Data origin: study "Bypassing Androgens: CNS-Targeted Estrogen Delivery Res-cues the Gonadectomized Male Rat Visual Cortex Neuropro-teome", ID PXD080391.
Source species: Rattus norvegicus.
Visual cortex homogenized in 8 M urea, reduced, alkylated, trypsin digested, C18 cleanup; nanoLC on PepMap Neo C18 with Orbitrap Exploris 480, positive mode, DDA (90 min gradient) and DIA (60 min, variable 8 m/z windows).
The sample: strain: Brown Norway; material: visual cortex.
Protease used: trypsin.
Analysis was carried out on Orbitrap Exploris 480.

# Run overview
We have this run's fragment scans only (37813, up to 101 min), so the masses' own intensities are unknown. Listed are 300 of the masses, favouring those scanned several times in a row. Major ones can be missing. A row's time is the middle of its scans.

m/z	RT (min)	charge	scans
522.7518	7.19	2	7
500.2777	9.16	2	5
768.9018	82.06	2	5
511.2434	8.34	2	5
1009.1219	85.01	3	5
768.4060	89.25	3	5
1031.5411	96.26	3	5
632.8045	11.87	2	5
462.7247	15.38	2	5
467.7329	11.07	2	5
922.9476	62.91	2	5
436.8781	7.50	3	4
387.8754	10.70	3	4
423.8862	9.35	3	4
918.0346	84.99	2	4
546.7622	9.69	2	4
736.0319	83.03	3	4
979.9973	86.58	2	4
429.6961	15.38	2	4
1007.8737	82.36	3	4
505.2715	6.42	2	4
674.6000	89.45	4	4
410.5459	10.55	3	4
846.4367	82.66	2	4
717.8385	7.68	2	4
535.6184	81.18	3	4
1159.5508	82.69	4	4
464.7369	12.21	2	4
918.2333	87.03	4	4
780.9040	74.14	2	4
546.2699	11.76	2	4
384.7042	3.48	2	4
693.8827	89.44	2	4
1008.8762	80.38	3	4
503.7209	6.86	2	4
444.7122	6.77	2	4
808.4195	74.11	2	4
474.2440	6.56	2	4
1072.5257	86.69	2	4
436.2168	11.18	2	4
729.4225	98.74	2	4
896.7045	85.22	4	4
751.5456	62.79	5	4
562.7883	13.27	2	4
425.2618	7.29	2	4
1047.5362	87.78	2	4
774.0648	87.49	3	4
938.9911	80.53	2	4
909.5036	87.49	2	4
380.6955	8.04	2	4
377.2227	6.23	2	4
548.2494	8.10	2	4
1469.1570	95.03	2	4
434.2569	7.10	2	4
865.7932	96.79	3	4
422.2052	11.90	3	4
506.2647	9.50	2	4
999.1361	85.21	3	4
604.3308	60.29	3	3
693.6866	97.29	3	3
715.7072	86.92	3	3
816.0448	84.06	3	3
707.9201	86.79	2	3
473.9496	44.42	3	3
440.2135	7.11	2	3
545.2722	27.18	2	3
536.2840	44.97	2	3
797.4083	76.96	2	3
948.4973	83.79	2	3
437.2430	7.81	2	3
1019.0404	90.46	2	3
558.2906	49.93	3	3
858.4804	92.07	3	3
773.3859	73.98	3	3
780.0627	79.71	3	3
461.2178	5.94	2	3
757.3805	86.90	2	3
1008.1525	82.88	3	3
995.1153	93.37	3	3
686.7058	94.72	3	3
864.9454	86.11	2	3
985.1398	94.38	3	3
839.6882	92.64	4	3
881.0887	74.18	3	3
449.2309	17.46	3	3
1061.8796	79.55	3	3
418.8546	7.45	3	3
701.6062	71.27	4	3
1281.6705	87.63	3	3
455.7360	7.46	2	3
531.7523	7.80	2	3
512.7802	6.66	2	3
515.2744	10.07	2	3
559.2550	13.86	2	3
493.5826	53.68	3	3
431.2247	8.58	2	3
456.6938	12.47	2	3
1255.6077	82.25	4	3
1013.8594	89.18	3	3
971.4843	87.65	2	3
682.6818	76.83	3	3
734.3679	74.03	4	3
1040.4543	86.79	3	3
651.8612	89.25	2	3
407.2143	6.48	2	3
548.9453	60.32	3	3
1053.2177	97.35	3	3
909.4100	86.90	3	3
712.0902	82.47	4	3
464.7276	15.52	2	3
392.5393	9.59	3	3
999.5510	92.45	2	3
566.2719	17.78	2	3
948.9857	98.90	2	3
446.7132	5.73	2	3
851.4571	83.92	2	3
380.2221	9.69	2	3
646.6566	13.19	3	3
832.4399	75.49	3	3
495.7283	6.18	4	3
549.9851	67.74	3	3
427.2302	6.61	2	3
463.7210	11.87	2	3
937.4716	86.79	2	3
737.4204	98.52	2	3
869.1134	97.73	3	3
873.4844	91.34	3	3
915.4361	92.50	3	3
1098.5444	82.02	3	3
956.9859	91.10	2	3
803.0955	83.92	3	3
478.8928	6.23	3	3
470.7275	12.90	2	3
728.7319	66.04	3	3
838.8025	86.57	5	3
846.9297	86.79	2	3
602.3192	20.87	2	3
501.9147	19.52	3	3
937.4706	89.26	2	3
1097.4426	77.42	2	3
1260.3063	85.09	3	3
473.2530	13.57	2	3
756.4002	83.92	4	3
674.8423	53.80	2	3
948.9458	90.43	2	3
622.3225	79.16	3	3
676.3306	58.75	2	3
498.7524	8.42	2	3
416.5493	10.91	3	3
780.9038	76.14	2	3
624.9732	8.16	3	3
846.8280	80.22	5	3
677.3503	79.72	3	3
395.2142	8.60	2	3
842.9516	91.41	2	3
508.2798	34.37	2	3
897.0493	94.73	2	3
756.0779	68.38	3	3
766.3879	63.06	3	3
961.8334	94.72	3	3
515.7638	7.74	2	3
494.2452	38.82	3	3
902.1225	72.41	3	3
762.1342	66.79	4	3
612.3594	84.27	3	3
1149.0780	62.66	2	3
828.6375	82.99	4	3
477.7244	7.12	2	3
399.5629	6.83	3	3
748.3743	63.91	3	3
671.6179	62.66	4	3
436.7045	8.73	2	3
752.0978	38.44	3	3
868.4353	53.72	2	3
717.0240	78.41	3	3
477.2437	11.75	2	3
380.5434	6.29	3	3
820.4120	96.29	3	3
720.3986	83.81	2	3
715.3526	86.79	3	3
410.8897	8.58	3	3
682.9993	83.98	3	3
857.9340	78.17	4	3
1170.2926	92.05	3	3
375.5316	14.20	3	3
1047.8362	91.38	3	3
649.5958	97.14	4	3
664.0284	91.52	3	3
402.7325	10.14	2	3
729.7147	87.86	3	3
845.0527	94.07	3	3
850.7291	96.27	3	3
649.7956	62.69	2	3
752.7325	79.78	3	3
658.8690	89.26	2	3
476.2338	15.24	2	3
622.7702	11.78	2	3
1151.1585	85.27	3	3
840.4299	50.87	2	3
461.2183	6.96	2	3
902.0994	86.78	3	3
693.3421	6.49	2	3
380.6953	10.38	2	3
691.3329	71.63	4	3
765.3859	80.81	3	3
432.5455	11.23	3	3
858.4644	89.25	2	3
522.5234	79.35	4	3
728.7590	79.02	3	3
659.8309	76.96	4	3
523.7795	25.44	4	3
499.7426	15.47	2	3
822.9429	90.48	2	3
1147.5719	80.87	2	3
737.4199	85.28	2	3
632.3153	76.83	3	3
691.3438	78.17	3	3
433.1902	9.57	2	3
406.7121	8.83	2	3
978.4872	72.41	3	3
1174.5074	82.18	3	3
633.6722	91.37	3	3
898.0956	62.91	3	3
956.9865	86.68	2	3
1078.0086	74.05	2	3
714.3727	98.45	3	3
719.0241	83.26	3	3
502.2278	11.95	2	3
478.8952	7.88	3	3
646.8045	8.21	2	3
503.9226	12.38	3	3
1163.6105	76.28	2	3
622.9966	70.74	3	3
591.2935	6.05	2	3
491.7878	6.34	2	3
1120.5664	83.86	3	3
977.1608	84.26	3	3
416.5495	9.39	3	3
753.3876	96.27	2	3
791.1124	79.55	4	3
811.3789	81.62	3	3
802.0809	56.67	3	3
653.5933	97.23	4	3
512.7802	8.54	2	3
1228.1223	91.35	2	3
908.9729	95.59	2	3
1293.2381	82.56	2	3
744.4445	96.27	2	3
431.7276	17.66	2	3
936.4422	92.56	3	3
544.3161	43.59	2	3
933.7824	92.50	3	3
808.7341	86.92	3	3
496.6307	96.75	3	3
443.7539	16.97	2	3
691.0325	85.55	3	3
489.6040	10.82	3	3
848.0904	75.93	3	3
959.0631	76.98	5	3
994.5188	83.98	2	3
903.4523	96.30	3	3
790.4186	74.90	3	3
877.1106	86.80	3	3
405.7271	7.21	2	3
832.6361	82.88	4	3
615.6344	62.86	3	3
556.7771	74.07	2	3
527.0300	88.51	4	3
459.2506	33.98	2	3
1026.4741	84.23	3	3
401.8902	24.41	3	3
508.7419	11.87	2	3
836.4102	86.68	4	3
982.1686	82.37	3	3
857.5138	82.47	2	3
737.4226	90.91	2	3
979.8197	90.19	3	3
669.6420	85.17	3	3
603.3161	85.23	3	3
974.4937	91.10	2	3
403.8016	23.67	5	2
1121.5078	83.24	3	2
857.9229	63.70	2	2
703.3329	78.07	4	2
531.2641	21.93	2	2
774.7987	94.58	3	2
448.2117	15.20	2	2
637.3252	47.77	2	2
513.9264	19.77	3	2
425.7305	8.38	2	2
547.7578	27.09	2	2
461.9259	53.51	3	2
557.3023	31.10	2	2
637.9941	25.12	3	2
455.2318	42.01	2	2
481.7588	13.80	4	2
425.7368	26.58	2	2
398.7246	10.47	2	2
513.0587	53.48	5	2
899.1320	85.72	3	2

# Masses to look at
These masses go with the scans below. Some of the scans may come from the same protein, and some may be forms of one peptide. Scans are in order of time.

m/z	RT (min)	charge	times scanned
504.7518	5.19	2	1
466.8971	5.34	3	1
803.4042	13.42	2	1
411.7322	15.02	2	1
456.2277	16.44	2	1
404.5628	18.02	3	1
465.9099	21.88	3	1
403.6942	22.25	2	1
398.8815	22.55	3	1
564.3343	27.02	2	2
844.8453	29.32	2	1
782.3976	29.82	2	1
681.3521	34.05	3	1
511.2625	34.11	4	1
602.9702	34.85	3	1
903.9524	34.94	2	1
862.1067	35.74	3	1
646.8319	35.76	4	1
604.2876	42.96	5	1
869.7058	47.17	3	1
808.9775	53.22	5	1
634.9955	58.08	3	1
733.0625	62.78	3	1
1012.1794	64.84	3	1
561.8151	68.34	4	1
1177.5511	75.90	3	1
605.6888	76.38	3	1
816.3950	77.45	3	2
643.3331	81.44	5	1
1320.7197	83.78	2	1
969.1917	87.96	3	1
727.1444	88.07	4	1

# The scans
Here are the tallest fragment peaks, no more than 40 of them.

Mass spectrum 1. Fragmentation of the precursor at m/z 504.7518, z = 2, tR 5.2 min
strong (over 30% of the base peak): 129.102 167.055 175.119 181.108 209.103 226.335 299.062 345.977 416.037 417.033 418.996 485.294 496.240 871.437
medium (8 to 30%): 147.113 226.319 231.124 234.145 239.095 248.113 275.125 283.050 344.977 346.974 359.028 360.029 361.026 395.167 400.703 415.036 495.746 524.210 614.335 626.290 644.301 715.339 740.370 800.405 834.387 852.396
Peak identities: 175.119 y1, 181.108 a2, 209.103 b2, 248.113 b3-H2O, 395.167 b4, 400.703 y7++, 485.294 y4, 495.746 parent-H2O++, 496.240 parent-NH3++, 524.210 b5, 614.335 y5, 800.405 y7, 834.387 b8, 871.437 y8
Peptide matches:
  HAGEEPGRR, probability 99%
Source protein: Protein bassoon (Bsn, O88778)

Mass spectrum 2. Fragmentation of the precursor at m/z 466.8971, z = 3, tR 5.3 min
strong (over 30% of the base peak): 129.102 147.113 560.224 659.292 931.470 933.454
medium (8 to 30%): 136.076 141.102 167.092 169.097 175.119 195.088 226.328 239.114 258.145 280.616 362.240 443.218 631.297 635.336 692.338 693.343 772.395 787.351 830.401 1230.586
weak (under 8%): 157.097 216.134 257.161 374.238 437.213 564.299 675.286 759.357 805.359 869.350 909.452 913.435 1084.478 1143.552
Peak identities: 129.102 y1-H2O, 136.076 Y immonium, 141.102 a2, 147.113 y1, 169.097 b2, 362.240 y3, 443.218 y12+++, 564.299 y5, 635.336 y6, 772.395 y7, 909.452 y8, 1143.552 y10, 1230.586 y11
Peptide matches:
  APSAYHHASDSKK, probability 99%
Source protein: Protein bassoon (Bsn, O88778)

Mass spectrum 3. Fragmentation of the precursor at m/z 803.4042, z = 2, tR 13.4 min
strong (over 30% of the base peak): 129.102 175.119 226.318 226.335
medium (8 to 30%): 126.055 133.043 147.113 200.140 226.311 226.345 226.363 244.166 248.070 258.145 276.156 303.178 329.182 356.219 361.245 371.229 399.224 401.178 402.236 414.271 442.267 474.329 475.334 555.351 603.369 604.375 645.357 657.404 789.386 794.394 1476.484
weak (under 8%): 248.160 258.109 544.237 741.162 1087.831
Peak identities: 129.102 y1-H2O, 133.043 C(cam) immonium, 147.113 y1, 248.160 y2, 258.145 b2, 361.245 y3, 371.229 b3, 474.329 y4, 794.394 parent-H2O++
Peptide matches:
  KELENM(+15.99)C(+57.02)NPIITK, probability 90%
Source protein: Heat shock 70 kDa protein 1-like (Hspa1l, P55063)

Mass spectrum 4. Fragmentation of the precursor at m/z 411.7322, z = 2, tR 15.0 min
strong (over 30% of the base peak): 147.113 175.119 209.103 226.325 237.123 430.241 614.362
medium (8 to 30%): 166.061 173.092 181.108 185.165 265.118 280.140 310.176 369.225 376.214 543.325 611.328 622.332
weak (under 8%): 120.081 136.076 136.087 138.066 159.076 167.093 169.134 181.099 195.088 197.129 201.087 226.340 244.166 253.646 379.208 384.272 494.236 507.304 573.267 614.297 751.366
Peak identities: 175.119 y1, 181.108 a2, 209.103 b2, 280.140 b3, 376.214 y7++, 430.241 y4, 543.325 y5, 614.362 y6
Peptide matches:
  AHALPGTR, probability 99%
Source protein: Protein bassoon (Bsn, O88778)

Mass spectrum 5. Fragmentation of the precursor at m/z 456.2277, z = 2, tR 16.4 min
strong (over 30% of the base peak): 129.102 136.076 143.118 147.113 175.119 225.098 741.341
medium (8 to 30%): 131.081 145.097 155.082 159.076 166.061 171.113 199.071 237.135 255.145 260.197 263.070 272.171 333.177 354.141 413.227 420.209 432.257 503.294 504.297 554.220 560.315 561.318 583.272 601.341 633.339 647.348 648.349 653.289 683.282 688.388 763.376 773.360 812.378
Peak identities: 129.102 y1-H2O, 136.076 Y immonium, 143.118 a2, 147.113 y1, 171.113 b2, 333.177 y3, 420.209 y4, 583.272 y5, 741.341 y7, 812.378 y8
Peptide matches:
  VASAYSGEK, probability 99%
Source protein: Protein bassoon (Bsn, O88778)
Further peaks fit a co-eluting peptide: SHEAEVLK [z=2] - 225.098 b2, 260.197 y2, 354.141 b3, 554.220 b5, 653.289 b6, 688.388 y6

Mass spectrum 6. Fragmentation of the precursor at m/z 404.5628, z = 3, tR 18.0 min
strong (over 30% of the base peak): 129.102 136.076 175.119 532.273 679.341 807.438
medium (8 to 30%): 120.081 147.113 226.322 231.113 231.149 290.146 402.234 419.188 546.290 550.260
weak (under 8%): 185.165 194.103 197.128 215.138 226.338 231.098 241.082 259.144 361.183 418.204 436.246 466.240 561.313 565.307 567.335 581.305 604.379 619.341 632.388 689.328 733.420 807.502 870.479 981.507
Peak identities: 175.119 y1, 185.165 a2, 604.379 y5, 733.420 y6, 870.479 y7, 981.507 y8-H2O
Peptide matches:
  LVEHESTKLR, probability 90%
Source protein: Protein bassoon (Bsn, O88778)

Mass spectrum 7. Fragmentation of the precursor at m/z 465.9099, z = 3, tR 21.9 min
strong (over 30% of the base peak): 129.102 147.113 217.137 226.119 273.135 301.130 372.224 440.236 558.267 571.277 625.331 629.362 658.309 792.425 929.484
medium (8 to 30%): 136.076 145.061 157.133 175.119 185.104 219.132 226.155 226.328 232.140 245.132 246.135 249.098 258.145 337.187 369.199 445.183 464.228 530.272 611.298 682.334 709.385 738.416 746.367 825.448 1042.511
Peak identities: 175.119 y1, 185.104 y3++, 226.119 b3, 232.140 y2, 337.187 b4-NH3, 369.199 y3, 440.236 y4, 464.228 y9-H2O++, 571.277 y5, 625.331 b7, 658.309 y6, 738.416 b8, 825.448 b9, 1042.511 y10
Peptide matches:
  AGPKPSSLSMAHGR, probability 99%
Source protein: Protein bassoon (Bsn, O88778)

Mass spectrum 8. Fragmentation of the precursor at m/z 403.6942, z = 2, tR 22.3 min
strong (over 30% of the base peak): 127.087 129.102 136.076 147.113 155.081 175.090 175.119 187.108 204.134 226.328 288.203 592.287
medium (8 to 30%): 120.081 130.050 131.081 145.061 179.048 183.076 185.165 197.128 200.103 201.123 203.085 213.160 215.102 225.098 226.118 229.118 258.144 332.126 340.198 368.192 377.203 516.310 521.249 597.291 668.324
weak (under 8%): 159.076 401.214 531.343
Peak identities: 175.119 y1, 187.108 a2, 215.102 b2, 258.144 a3, 521.249 y4, 592.287 y5
Peptide matches:
  DVASVC(+57.02)R, probability 90%
Source protein: Methionine adenosyltransferase 2 subunit beta (Mat2b, Q5U2R0)

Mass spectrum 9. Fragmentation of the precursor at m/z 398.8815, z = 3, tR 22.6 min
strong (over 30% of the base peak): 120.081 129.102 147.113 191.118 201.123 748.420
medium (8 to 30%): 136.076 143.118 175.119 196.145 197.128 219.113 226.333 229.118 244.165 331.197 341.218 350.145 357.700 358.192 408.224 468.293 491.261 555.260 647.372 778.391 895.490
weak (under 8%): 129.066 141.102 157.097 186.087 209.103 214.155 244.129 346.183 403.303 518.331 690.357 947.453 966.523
Peak identities: 120.081 F immonium, 129.102 y1-H2O, 147.113 y1, 201.123 a2, 229.118 b2, 403.303 y3, 518.331 y4, 647.372 y5, 748.420 y6, 895.490 y7, 966.523 y8
Peptide matches:
  DLAFTEDKKK, probability 90%
Source protein: Protein bassoon (Bsn, O88778)

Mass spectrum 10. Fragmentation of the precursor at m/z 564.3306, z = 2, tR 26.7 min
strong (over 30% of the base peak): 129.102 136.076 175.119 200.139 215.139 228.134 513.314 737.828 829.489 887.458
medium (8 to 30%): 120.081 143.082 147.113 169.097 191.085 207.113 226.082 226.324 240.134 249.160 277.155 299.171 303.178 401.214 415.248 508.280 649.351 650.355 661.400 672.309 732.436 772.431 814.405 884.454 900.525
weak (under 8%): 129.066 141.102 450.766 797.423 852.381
Peak identities: 175.119 y1, 200.139 a2, 228.134 b2, 240.134 APA internal, 299.171 b3, 415.248 y8++, 450.766 y9++, 661.400 y6, 732.436 y7, 829.489 y8, 900.525 y9
Peptide matches:
  NLAPAAISSKR, probability 99%
Source protein: Protein bassoon (Bsn, O88778)

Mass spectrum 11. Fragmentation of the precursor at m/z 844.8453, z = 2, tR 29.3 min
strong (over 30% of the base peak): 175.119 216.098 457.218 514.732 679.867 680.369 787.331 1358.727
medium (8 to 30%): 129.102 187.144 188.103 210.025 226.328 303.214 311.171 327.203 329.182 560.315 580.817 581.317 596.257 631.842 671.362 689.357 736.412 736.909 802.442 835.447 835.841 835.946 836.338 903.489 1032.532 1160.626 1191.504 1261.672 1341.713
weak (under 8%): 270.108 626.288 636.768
Peak identities: 175.119 y1, 270.108 b3-H2O, 457.218 y8++, 514.732 y9++, 626.288 y6, 636.768 y11++, 787.331 y14++, 835.841 parent-H2O++, 836.338 parent-NH3++
Peptide matches:
  DTAEEDDRMYGGSSR, probability 90%
Source protein: Protein bassoon (Bsn, O88778)
Further peaks fit a co-eluting peptide: NTLPTKETIEQEKR [z=2] - 216.098 b2, 303.214 y2, 329.182 b3, 560.315 y4, 689.357 y5, 802.442 y6, 903.489 y7, 1032.532 y8, 1160.626 y9, 1261.672 y10, 1358.727 y11

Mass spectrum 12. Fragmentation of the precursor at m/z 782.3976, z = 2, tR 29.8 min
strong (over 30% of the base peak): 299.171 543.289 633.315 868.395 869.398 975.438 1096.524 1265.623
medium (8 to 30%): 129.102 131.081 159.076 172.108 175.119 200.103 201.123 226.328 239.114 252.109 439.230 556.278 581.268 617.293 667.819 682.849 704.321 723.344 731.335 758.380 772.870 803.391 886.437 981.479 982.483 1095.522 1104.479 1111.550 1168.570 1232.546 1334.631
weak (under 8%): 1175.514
Peak identities: 172.108 a2, 175.119 y1, 200.103 b2, 299.171 b3, 543.289 y5, 556.278 y10++, 633.315 y12++, 682.849 y13++, 758.380 y7, 886.437 y8, 1111.550 y10, 1168.570 y11, 1265.623 y12
Peptide matches:
  QAVPGPQQSQPPSSR, probability 99%
Source protein: Protein bassoon (Bsn, O88778)
Further peaks fit a co-eluting peptide: SASSGAEGDVSSEREP [z=2] - 159.076 b2, 617.293 y5, 704.321 y6, 803.391 y7, 975.438 y9, 1104.479 y10, 1175.514 y11, 1232.546 y12

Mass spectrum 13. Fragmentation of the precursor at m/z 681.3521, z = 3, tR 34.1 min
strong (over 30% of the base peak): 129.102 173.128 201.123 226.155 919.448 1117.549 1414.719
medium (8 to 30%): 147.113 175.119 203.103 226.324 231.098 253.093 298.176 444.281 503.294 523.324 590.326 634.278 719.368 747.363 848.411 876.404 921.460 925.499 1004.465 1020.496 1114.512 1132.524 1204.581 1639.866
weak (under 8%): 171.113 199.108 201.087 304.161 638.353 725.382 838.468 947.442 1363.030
Peak identities: 171.113 PT-CO internal, 173.128 a2, 175.119 y1, 199.108 PT internal, 201.087 AE internal, 201.123 b2, 226.155 PK internal, 298.176 PLS internal, 304.161 y2, 503.294 y4, 523.324 PKPLS internal, 590.326 y5, 719.368 y6, 725.382 b7, 838.468 b8, 848.411 y7, 919.448 y8, 921.460 y17++, 925.499 b9, 1020.496 y9, 1117.549 y10, 1204.581 y11, 1414.719 y13, 1639.866 y15
Peptide matches:
  SLSDPKPLSPTAEESAKER, probability 99%
Source protein: Protein bassoon (Bsn, O88778)

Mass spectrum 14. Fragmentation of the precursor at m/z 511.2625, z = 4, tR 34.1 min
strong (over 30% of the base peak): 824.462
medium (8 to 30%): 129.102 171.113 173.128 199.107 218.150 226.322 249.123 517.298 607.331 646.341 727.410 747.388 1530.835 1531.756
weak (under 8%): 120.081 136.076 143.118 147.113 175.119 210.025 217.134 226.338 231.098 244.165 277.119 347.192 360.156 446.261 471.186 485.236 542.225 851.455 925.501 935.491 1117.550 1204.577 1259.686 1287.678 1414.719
Same neutral mass as scan 13, in a different charge state and at about the same time. Shared peaks include that scan's b9, y1, y10, y11 and y13.
Peak identities: 173.128 a2, 175.119 y1, 925.501 b9, 1117.550 y10, 1204.577 y11, 1414.719 y13
Peptide matches:
  SLSDPKPLSPTAEESAKER, probability 60%
  AIRGSSPPHRIC(+57.02)SFEEAK, probability 15%
Source protein: Protein bassoon (Bsn, O88778), if the peptide is right

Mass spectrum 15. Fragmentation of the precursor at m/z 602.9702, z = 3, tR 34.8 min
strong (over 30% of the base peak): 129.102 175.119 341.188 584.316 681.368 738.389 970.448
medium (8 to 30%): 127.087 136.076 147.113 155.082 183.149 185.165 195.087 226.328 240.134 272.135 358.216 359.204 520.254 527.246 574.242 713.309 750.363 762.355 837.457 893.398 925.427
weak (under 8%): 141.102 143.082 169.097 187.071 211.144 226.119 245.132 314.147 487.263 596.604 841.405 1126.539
Peak identities: 127.087 GP-CO internal, 155.082 GP internal, 169.097 b3-H2O++, 175.119 y1, 183.149 PL-CO internal, 187.071 GE internal, 211.144 PL internal, 226.119 PQ internal, 240.134 b2-H2O, 341.188 y6++, 359.204 y3, 487.263 y4, 527.246 PLSGGD internal, 584.316 y5, 681.368 y6, 738.389 y7, 837.457 y8, 841.405 b9, 970.448 b10, 1126.539 b12
Peptide matches:
  EKPLSGGDGEVGPPQPSR, probability 90%
Source protein: Protein bassoon (Bsn, O88778)

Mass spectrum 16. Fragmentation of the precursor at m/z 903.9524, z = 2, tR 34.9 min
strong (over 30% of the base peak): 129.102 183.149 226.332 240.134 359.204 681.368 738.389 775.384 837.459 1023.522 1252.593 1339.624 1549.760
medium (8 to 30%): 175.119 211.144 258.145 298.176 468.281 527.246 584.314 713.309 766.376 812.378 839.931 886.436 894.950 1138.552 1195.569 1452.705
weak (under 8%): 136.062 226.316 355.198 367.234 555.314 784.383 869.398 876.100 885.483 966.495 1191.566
The same neutral mass as scan 15, in a different charge state and at about the same time. The peaks in common include that scan's y1, y3, y5, y6, y7 and y8.
Peak identities: 175.119 y1, 183.149 PL-CO internal, 211.144 PL internal, 240.134 b2-H2O, 258.145 b2, 298.176 PLS internal, 355.198 b3, 359.204 y3, 468.281 b4, 527.246 PLSGGD internal, 555.314 b5, 584.314 y5, 681.368 y6, 738.389 y7, 766.376 b8-H2O, 775.384 y16++, 784.383 b8, 837.459 y8, 894.950 parent-H2O++, 966.495 y9, 1023.522 y10, 1138.552 y11, 1195.569 y12, 1252.593 y13, 1339.624 y14, 1452.705 y15, 1549.760 y16
Peptide matches:
  EKPLSGGDGEVGPPQPSR, probability 99%
Source protein: Protein bassoon (Bsn, O88778)

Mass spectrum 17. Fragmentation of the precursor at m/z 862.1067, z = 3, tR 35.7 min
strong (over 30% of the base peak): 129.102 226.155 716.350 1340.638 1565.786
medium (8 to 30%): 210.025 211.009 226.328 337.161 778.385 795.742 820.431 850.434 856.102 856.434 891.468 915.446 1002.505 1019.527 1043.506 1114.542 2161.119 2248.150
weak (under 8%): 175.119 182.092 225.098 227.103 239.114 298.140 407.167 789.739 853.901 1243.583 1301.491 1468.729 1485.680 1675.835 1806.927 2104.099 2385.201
Peak identities: 175.119 y1, 182.092 b2-H2O, 225.098 HS internal, 226.155 PK internal, 227.103 PE internal, 298.140 PEA internal, 337.161 b3, 407.167 b4-NH3, 716.350 y6, 778.385 b8, 795.742 y22+++, 856.102 parent-H2O+++, 856.434 parent-NH3+++, 891.468 b9, 915.446 y8, 1002.505 b10-NH3, 1019.527 b10, 1043.506 y9, 1114.542 y10, 1243.583 y11, 1340.638 y12, 1468.729 y13, 1565.786 y14, 1675.835 y15-H2O, 1806.927 y16, 2104.099 y19, 2161.119 y20, 2248.150 y21, 2385.201 y22
Peptide matches:
  QAHSGPTVLQPKPEAQAQPQMQGR, probability 99%
Source protein: Protein bassoon (Bsn, O88778)

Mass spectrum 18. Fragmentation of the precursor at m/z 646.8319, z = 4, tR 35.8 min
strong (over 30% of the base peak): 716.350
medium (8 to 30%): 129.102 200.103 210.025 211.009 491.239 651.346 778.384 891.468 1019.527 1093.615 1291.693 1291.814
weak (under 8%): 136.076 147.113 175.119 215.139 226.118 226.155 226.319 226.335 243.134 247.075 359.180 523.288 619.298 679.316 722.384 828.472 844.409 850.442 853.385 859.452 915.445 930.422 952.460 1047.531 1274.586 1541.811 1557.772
Same neutral mass as scan 17, in a different charge state and at about the same time. Shared peaks include scan 17's b8, b9, b10, y1, y6 and y8.
Peak identities: 175.119 y1, 200.103 b2, 226.118 QP internal, 226.155 PK internal, 491.239 y4, 523.288 PKPEA internal, 619.298 y5, 651.346 PKPEAQ internal, 679.316 b7, 716.350 y6, 778.384 b8, 844.409 y7, 891.468 b9, 915.445 y8, 1019.527 b10, 1047.531 b20++, 1541.811 b15
Peptide matches:
  QAHSGPTVLQPKPEAQAQPQMQGR, probability 98%
Source protein: Protein bassoon (Bsn, O88778)

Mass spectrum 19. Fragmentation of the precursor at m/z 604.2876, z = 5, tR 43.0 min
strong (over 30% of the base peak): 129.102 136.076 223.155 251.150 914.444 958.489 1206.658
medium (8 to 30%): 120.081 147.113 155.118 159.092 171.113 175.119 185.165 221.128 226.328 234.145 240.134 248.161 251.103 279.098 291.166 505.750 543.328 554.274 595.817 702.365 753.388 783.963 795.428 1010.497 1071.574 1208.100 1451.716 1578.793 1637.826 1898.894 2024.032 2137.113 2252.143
Peak identities: 120.081 F immonium, 129.102 y1-H2O, 147.113 y1, 159.092 W immonium, 240.134 b2-H2O, 554.274 b4-H2O, 1451.716 y12, 1637.826 y14, 1898.894 y16
Peptide matches:
  EKWQQGNTFTC(+57.02)SVLHEGLHNHHTEK, probability 60%
Source protein: Ig gamma-1 chain C region (P20759), if the peptide is right
Further peaks fit a co-eluting peptide: YDLSGRPLNIKEDPDGENARR [z=4] - 175.119 y1, 279.098 b2, 702.365 y6, 914.444 y8, 2024.032 y18, 2137.113 y19, 2252.143 y20

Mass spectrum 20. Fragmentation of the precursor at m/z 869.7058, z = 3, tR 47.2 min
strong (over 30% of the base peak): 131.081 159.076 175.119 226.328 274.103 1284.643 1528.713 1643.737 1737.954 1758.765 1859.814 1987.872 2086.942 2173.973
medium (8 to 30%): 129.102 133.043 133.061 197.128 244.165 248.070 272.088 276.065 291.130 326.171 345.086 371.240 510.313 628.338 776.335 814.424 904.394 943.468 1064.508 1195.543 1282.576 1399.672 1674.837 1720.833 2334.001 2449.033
Peak identities: 131.081 a2, 133.043 C(cam) immonium, 159.076 b2, 175.119 y1, 197.128 PV internal, 248.070 C(+57.02)S internal, 274.103 b3, 276.065 DC(+57.02) internal, 510.313 y4-NH3, 1284.643 y10, 1399.672 y11, 1528.713 y12, 1643.737 y13, 1758.765 y14, 1859.814 y15, 1987.872 y16, 2086.942 y17, 2173.973 y18, 2334.001 y19, 2449.033 y20
Peptide matches:
  SADC(+57.02)SVQTDDEDNAEWEQPVRR, probability 99%
Source protein: Protein bassoon (Bsn, O88778)

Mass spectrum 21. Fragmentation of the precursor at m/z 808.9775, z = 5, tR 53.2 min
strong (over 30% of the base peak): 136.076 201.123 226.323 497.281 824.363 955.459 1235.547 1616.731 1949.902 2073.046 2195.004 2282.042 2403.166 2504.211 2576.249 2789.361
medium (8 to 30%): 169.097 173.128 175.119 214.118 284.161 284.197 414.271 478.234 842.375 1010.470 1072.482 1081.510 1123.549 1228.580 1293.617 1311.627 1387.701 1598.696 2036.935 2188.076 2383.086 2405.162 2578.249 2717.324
Peak identities: 136.076 Y immonium, 175.119 y1, 478.234 b9++, 824.363 b8-H2O, 842.375 b8, 955.459 b9, 1123.549 b11, 1293.617 b13-H2O, 1311.627 b13, 1949.902 y18, 2036.935 y19, 2195.004 y21, 2282.042 y22, 2383.086 y23
Peptide matches:
  SRGEHSSTLPASTPSYTSGTSPTSLSSLEEDSDSSPSRR, probability 90%
Source protein: Protein bassoon (Bsn, O88778)
Further peaks fit a co-eluting peptide: VTTAAAAAATSQDPEQHLTELREPAPGTNQR [z=4] - 201.123 b2, 2073.046 y18, 2188.076 y19, 2403.166 y21, 2504.211 y22, 2717.324 y25

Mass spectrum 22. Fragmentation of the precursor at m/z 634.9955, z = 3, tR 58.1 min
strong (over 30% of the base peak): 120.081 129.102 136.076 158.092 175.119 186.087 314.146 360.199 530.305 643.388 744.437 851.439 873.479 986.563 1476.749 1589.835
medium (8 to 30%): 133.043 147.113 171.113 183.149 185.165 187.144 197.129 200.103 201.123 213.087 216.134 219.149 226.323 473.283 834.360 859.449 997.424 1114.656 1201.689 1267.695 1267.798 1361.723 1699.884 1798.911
Peak identities: 133.043 C(cam) immonium, 158.092 a2, 171.113 LG internal, 175.119 y1, 186.087 b2, 200.103 AQ internal, 216.134 SK internal, 314.146 b3, 360.199 y3, 473.283 y4, 530.305 y5, 643.388 y6, 744.437 y7, 859.449 y15++, 873.479 y8, 986.563 y9, 1114.656 y10, 1201.689 y11, 1361.723 y12, 1476.749 y13, 1589.835 y14, 1699.884 y15-H2O
Peptide matches:
  NAQLDC(+57.02)SKLETLGIGQR, probability 99%
Source protein: Methionine adenosyltransferase 2 subunit beta (Mat2b, Q5U2R0)

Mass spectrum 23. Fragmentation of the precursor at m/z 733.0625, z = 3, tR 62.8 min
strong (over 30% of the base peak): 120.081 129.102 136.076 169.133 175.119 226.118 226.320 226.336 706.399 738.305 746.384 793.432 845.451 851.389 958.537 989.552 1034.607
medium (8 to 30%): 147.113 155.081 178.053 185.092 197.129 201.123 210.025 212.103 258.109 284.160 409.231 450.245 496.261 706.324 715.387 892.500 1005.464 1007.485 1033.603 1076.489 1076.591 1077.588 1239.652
Peak identities: 136.076 Y immonium, 169.133 PV-CO internal, 175.119 y1, 185.092 SP internal, 197.129 PV internal, 201.123 LS internal, 226.118 PQ internal, 284.160 SPV internal, 409.231 y3, 496.261 y4, 706.399 y6, 746.384 b7, 793.432 y7, 845.451 b8, 892.500 y8, 958.537 b9, 989.552 y9, 1076.591 y10, 1077.588 y10 13C, 1239.652 y11
Peptide matches:
  (-17.03)-QPPKSPQVLYSPVSPLSPHR, probability 99%
Source protein: Protein bassoon (Bsn, O88778)

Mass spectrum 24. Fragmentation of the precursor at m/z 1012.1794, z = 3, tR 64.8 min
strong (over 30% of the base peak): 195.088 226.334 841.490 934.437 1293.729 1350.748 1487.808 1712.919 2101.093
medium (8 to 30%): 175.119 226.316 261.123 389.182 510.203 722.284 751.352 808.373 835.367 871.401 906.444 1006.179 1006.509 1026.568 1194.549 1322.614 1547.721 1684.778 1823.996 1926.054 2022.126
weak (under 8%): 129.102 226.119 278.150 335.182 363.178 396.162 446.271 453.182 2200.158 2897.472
Peak identities: 175.119 y1, 195.088 b2, 226.119 QP internal, 261.123 PY internal, 363.178 PQH internal, 389.182 PYQ internal, 396.162 b5, 446.271 y4, 453.182 b6, 510.203 b7, 722.284 b9, 751.352 PYQPQH internal, 835.367 b10, 841.490 y8, 871.401 b18++, 906.444 a11, 934.437 b11, 1006.179 parent-H2O+++, 1006.509 parent-NH3+++, 1026.568 y10, 1194.549 b13, 1293.729 y13, 1322.614 b14, 1350.748 y14, 1487.808 y15, 1547.721 b16, 1684.778 b17, 1712.919 y17, 2101.093 y20, 2200.158 y21, 2897.472 y30
Peptide matches:
  HGGGSGGPDLVPYQPQHGPGLNAPQGLASLR, probability 99%
Source protein: Protein bassoon (Bsn, O88778)

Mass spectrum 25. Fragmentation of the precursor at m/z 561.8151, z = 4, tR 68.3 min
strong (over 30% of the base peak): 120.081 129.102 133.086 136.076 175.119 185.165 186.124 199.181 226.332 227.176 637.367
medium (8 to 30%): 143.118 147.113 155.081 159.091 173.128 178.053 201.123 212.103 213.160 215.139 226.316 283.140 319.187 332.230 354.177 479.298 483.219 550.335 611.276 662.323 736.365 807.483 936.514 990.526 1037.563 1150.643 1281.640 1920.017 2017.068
Peak identities: 120.081 F immonium, 129.102 y1-H2O, 147.113 y1, 155.081 PG internal, 186.124 GK internal, 199.181 a2, 212.103 PGG internal, 215.139 LT internal, 227.176 b2, 283.140 PGGA internal, 319.187 y6++, 332.230 y3, 354.177 PGGAA internal, 479.298 y4, 483.219 PGGAAE internal, 550.335 y5, 637.367 y6, 936.514 y9, 1037.563 y10, 1150.643 y11, 1920.017 y20, 2017.068 y21
Peptide matches:
  ILPGGAAEQAGKLTEAVSAFGKK via the M+1 peak, probability 99%
Source protein: Protein bassoon (Bsn, O88778)

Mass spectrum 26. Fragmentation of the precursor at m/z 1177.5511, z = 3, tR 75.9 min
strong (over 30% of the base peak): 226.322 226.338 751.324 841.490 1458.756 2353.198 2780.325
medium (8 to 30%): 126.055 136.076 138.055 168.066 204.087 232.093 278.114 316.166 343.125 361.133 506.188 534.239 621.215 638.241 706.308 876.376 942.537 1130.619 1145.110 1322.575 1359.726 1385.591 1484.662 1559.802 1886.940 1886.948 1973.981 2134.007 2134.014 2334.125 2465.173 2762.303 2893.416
Peak identities: 136.076 Y immonium, 232.093 b3, 278.114 YN internal, 316.166 PAF internal, 343.125 b4-H2O, 361.133 b4, 506.188 b5-H2O, 534.239 PAFMS internal, 621.215 b6-NH3, 638.241 b6, 751.324 b7, 841.490 y8, 942.537 y9, 1130.619 y11, 1458.756 y15, 1559.802 y16, 1886.948 y19, 1973.981 y20, 2134.007 y21, 2334.125 y23, 2465.173 y24, 2762.303 y27-H2O, 2780.325 y27, 2893.416 y28
Peptide matches:
  SGSEYNLPAFMSLC(+57.02)SPTETPSGSSTTPSSGRPLK, probability 90%
Source protein: Protein bassoon (Bsn, O88778)

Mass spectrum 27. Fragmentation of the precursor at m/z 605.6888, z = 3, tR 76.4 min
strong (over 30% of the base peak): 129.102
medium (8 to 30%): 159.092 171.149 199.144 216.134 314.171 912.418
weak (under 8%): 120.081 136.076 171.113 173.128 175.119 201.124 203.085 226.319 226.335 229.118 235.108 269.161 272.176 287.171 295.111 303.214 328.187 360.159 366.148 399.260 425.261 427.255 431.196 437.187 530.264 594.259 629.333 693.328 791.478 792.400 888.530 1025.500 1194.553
Peak identities: 120.081 F immonium, 159.092 W immonium, 171.113 b2, 175.119 y1, 303.214 y2, 791.478 y6, 888.530 y7
Peptide matches:
  IGIKESLWPFLIDKR, probability 90%
Source protein: Methionine adenosyltransferase 2 subunit beta (Mat2b, Q5U2R0)

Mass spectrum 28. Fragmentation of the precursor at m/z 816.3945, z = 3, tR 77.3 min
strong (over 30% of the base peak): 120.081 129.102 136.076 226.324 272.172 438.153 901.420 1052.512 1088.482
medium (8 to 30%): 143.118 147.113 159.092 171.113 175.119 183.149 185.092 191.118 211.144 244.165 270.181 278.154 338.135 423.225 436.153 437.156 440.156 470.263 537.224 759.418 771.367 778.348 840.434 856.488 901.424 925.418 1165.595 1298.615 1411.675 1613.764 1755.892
Peak identities: no ion series assigned
Peptide matches: unknown

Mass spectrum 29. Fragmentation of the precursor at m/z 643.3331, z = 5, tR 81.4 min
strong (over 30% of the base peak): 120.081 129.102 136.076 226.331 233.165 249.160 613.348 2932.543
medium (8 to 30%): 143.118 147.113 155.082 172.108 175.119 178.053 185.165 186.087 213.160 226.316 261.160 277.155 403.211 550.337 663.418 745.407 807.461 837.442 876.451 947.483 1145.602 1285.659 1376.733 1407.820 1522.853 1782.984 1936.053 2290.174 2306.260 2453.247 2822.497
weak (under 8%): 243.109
Peak identities: 120.081 F immonium, 136.076 Y immonium, 175.119 y1, 186.087 GQ internal, 243.109 GQG internal, 249.160 a2, 277.155 b2, 403.211 y3, 613.348 y5, 837.442 y7, 1145.602 y20++, 1376.733 y12, 1782.984 y15, 2290.174 y20, 2453.247 y21
Peptide matches:
  YLGQGLQYGSFTDLRHPTDLLSHPLPMR, probability 90%
Source protein: Protein bassoon (Bsn, O88778)

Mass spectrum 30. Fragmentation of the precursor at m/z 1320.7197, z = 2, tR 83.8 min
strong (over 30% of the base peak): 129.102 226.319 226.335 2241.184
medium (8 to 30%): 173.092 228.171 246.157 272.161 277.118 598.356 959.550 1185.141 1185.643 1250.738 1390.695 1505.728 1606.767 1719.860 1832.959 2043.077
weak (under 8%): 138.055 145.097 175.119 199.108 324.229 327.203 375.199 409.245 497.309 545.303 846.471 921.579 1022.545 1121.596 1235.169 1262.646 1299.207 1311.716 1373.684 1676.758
Peak identities: 145.097 a2, 173.092 b2, 175.119 y1, 199.108 PT internal, 228.171 VK internal, 246.157 y2, 272.161 b3, 324.229 PII internal, 327.203 KPT internal, 375.199 y3, 409.245 PTPI internal, 497.309 b5, 545.303 y5, 598.356 b6, 846.471 y8, 921.579 b9, 959.550 y9, 1185.141 y22++, 1185.643 y22++ 13C, 1250.738 b12, 1262.646 y12, 1311.716 parent-H2O++, 1373.684 y13-NH3, 1390.695 y13, 1505.728 y14, 1606.767 y15, 1719.860 y16, 1832.959 y17, 2043.077 y19, 2241.184 y21
Peptide matches:
  TAVKPTPIILTDQGMDLTSLAVEAR, probability 99%
Source protein: Protein bassoon (Bsn, O88778)

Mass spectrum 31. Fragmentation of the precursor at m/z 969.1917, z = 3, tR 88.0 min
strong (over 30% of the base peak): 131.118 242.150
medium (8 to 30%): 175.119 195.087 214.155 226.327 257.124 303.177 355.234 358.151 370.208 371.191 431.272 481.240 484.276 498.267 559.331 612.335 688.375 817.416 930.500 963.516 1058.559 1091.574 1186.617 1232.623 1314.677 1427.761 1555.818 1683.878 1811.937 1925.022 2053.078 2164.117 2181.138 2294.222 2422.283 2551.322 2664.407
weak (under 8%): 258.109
Peak identities: 175.119 y1, 214.155 a2, 242.150 b2, 257.124 QQ internal, 258.109 EQ internal, 303.177 y2, 355.234 b3, 370.208 QIQ internal, 371.191 QLE internal, 431.272 y3, 484.276 b4, 498.267 QIQQ internal, 559.331 y4, 612.335 b5, 688.375 y5, 817.416 y6, 930.500 y7, 963.516 parent-NH3+++, 1058.559 y8, 1186.617 y9, 1314.677 y10, 1427.761 y11, 1555.818 y12, 1683.878 y13, 1811.937 y14, 1925.022 y15, 2053.078 y16, 2164.117 y17-NH3, 2181.138 y17, 2294.222 y18, 2422.283 y19, 2551.322 y20, 2664.407 y21
Peptide matches:
  LQLEQIQQLQQQLQQQLEEQKQR, probability 99%
Source protein: Protein bassoon (Bsn, O88778)

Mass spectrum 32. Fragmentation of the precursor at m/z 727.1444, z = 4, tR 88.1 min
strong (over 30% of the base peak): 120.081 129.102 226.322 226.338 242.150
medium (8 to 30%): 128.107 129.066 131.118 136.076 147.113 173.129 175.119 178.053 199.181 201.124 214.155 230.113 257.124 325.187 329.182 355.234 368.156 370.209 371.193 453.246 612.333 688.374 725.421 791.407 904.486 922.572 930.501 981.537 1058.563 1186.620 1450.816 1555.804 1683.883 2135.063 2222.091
The same neutral mass as scan 31, in a different charge state and at about the same time. The peaks in common include that scan's b3, b5, y1, y5, y7, y8, y9 and y13.
Peak identities: 175.119 y1, 214.155 a2, 242.150 b2, 355.234 b3, 370.209 QIQ internal, 371.193 QLE internal, 612.333 b5, 688.374 y5, 725.421 b6, 930.501 y7, 981.537 b8, 1058.563 y8, 1186.620 y9, 1683.883 y13
Peptide matches:
  LQLEQIQQLQQQLQQQLEEQKQR, probability 99%
Source protein: Protein bassoon (Bsn, O88778)
Further peaks fit a co-eluting peptide: VTQILQSPAFREDLEC(+57.02)LIQEQMKK [z=4] - 147.113 y1, 201.124 b2, 329.182 b3, 791.407 y6, 904.486 y7, 2135.063 y17, 2222.091 y18

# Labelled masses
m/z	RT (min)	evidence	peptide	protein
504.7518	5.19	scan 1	HAGEEPGRR	Bsn
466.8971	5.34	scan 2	APSAYHHASDSKK	Bsn
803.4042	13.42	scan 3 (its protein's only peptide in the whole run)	KELENM(+15.99)C(+57.02)NPIITK	Hspa1l (rests on one peptide)
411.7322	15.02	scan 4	AHALPGTR	Bsn
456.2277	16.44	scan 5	VASAYSGEK	Bsn
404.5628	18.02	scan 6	LVEHESTKLR	Bsn
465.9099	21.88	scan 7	AGPKPSSLSMAHGR	Bsn
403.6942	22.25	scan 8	DVASVC(+57.02)R	Mat2b
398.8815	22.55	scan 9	DLAFTEDKKK	Bsn
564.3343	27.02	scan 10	NLAPAAISSKR	Bsn
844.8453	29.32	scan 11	DTAEEDDRMYGGSSR	Bsn
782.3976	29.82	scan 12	QAVPGPQQSQPPSSR	Bsn
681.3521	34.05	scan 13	SLSDPKPLSPTAEESAKER	Bsn
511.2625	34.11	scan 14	SLSDPKPLSPTAEESAKER (uncertain)	Bsn, if the peptide is right
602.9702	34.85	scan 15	EKPLSGGDGEVGPPQPSR	Bsn
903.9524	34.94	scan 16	EKPLSGGDGEVGPPQPSR	Bsn
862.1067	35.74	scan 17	QAHSGPTVLQPKPEAQAQPQMQGR	Bsn
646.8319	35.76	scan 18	QAHSGPTVLQPKPEAQAQPQMQGR	Bsn
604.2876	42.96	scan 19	EKWQQGNTFTC(+57.02)SVLHEGLHNHHTEK (uncertain)	Ig gamma-1 chain C region (P20759), if the peptide is right
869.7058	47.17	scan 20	SADC(+57.02)SVQTDDEDNAEWEQPVRR	Bsn
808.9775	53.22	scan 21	SRGEHSSTLPASTPSYTSGTSPTSLSSLEEDSDSSPSRR	Bsn
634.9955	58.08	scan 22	NAQLDC(+57.02)SKLETLGIGQR	Mat2b
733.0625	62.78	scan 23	(-17.03)-QPPKSPQVLYSPVSPLSPHR	Bsn
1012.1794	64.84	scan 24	HGGGSGGPDLVPYQPQHGPGLNAPQGLASLR	Bsn
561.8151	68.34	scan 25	ILPGGAAEQAGKLTEAVSAFGKK via the M+1 peak	Bsn
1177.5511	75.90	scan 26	SGSEYNLPAFMSLC(+57.02)SPTETPSGSSTTPSSGRPLK	Bsn
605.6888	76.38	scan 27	IGIKESLWPFLIDKR	Mat2b
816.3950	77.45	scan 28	not assigned	-
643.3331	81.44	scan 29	YLGQGLQYGSFTDLRHPTDLLSHPLPMR	Bsn
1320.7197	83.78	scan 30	TAVKPTPIILTDQGMDLTSLAVEAR	Bsn
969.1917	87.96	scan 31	LQLEQIQQLQQQLQQQLEEQKQR	Bsn
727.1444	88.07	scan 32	LQLEQIQQLQQQLQQQLEEQKQR	Bsn

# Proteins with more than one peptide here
- Scans 1, 2, 4, 5, 6, 7, 9, 10, 11, 12, 13, 15, 16, 17, 18, 20, 21, 23, 24, 25, 26, 29, 30, 31 and 32: 22 peptides of Protein bassoon (Bsn, O88778). These scans cover residues 970-1008, 1144-1177, 1273-1282, 1444-1461, 1661-1685, 1844-1851, 2025-2052, 2108-2138, 2444-2466, 2601-2622, 2780-2799, 2843-2861, 2944-2953, 3342-3352, 3424-3438, 3441-3449, 3475-3488, 3652-3660, 3706-3718, 3722-3760 and 3911-3933 of its 3938 residues. Scan 14 may belong here too.
- Scans 8, 22 and 27: 3 peptides of Methionine adenosyltransferase 2 subunit beta (Mat2b, Q5U2R0). These scans cover residues 226-232, 292-308 and 313-327 of its 334 residues.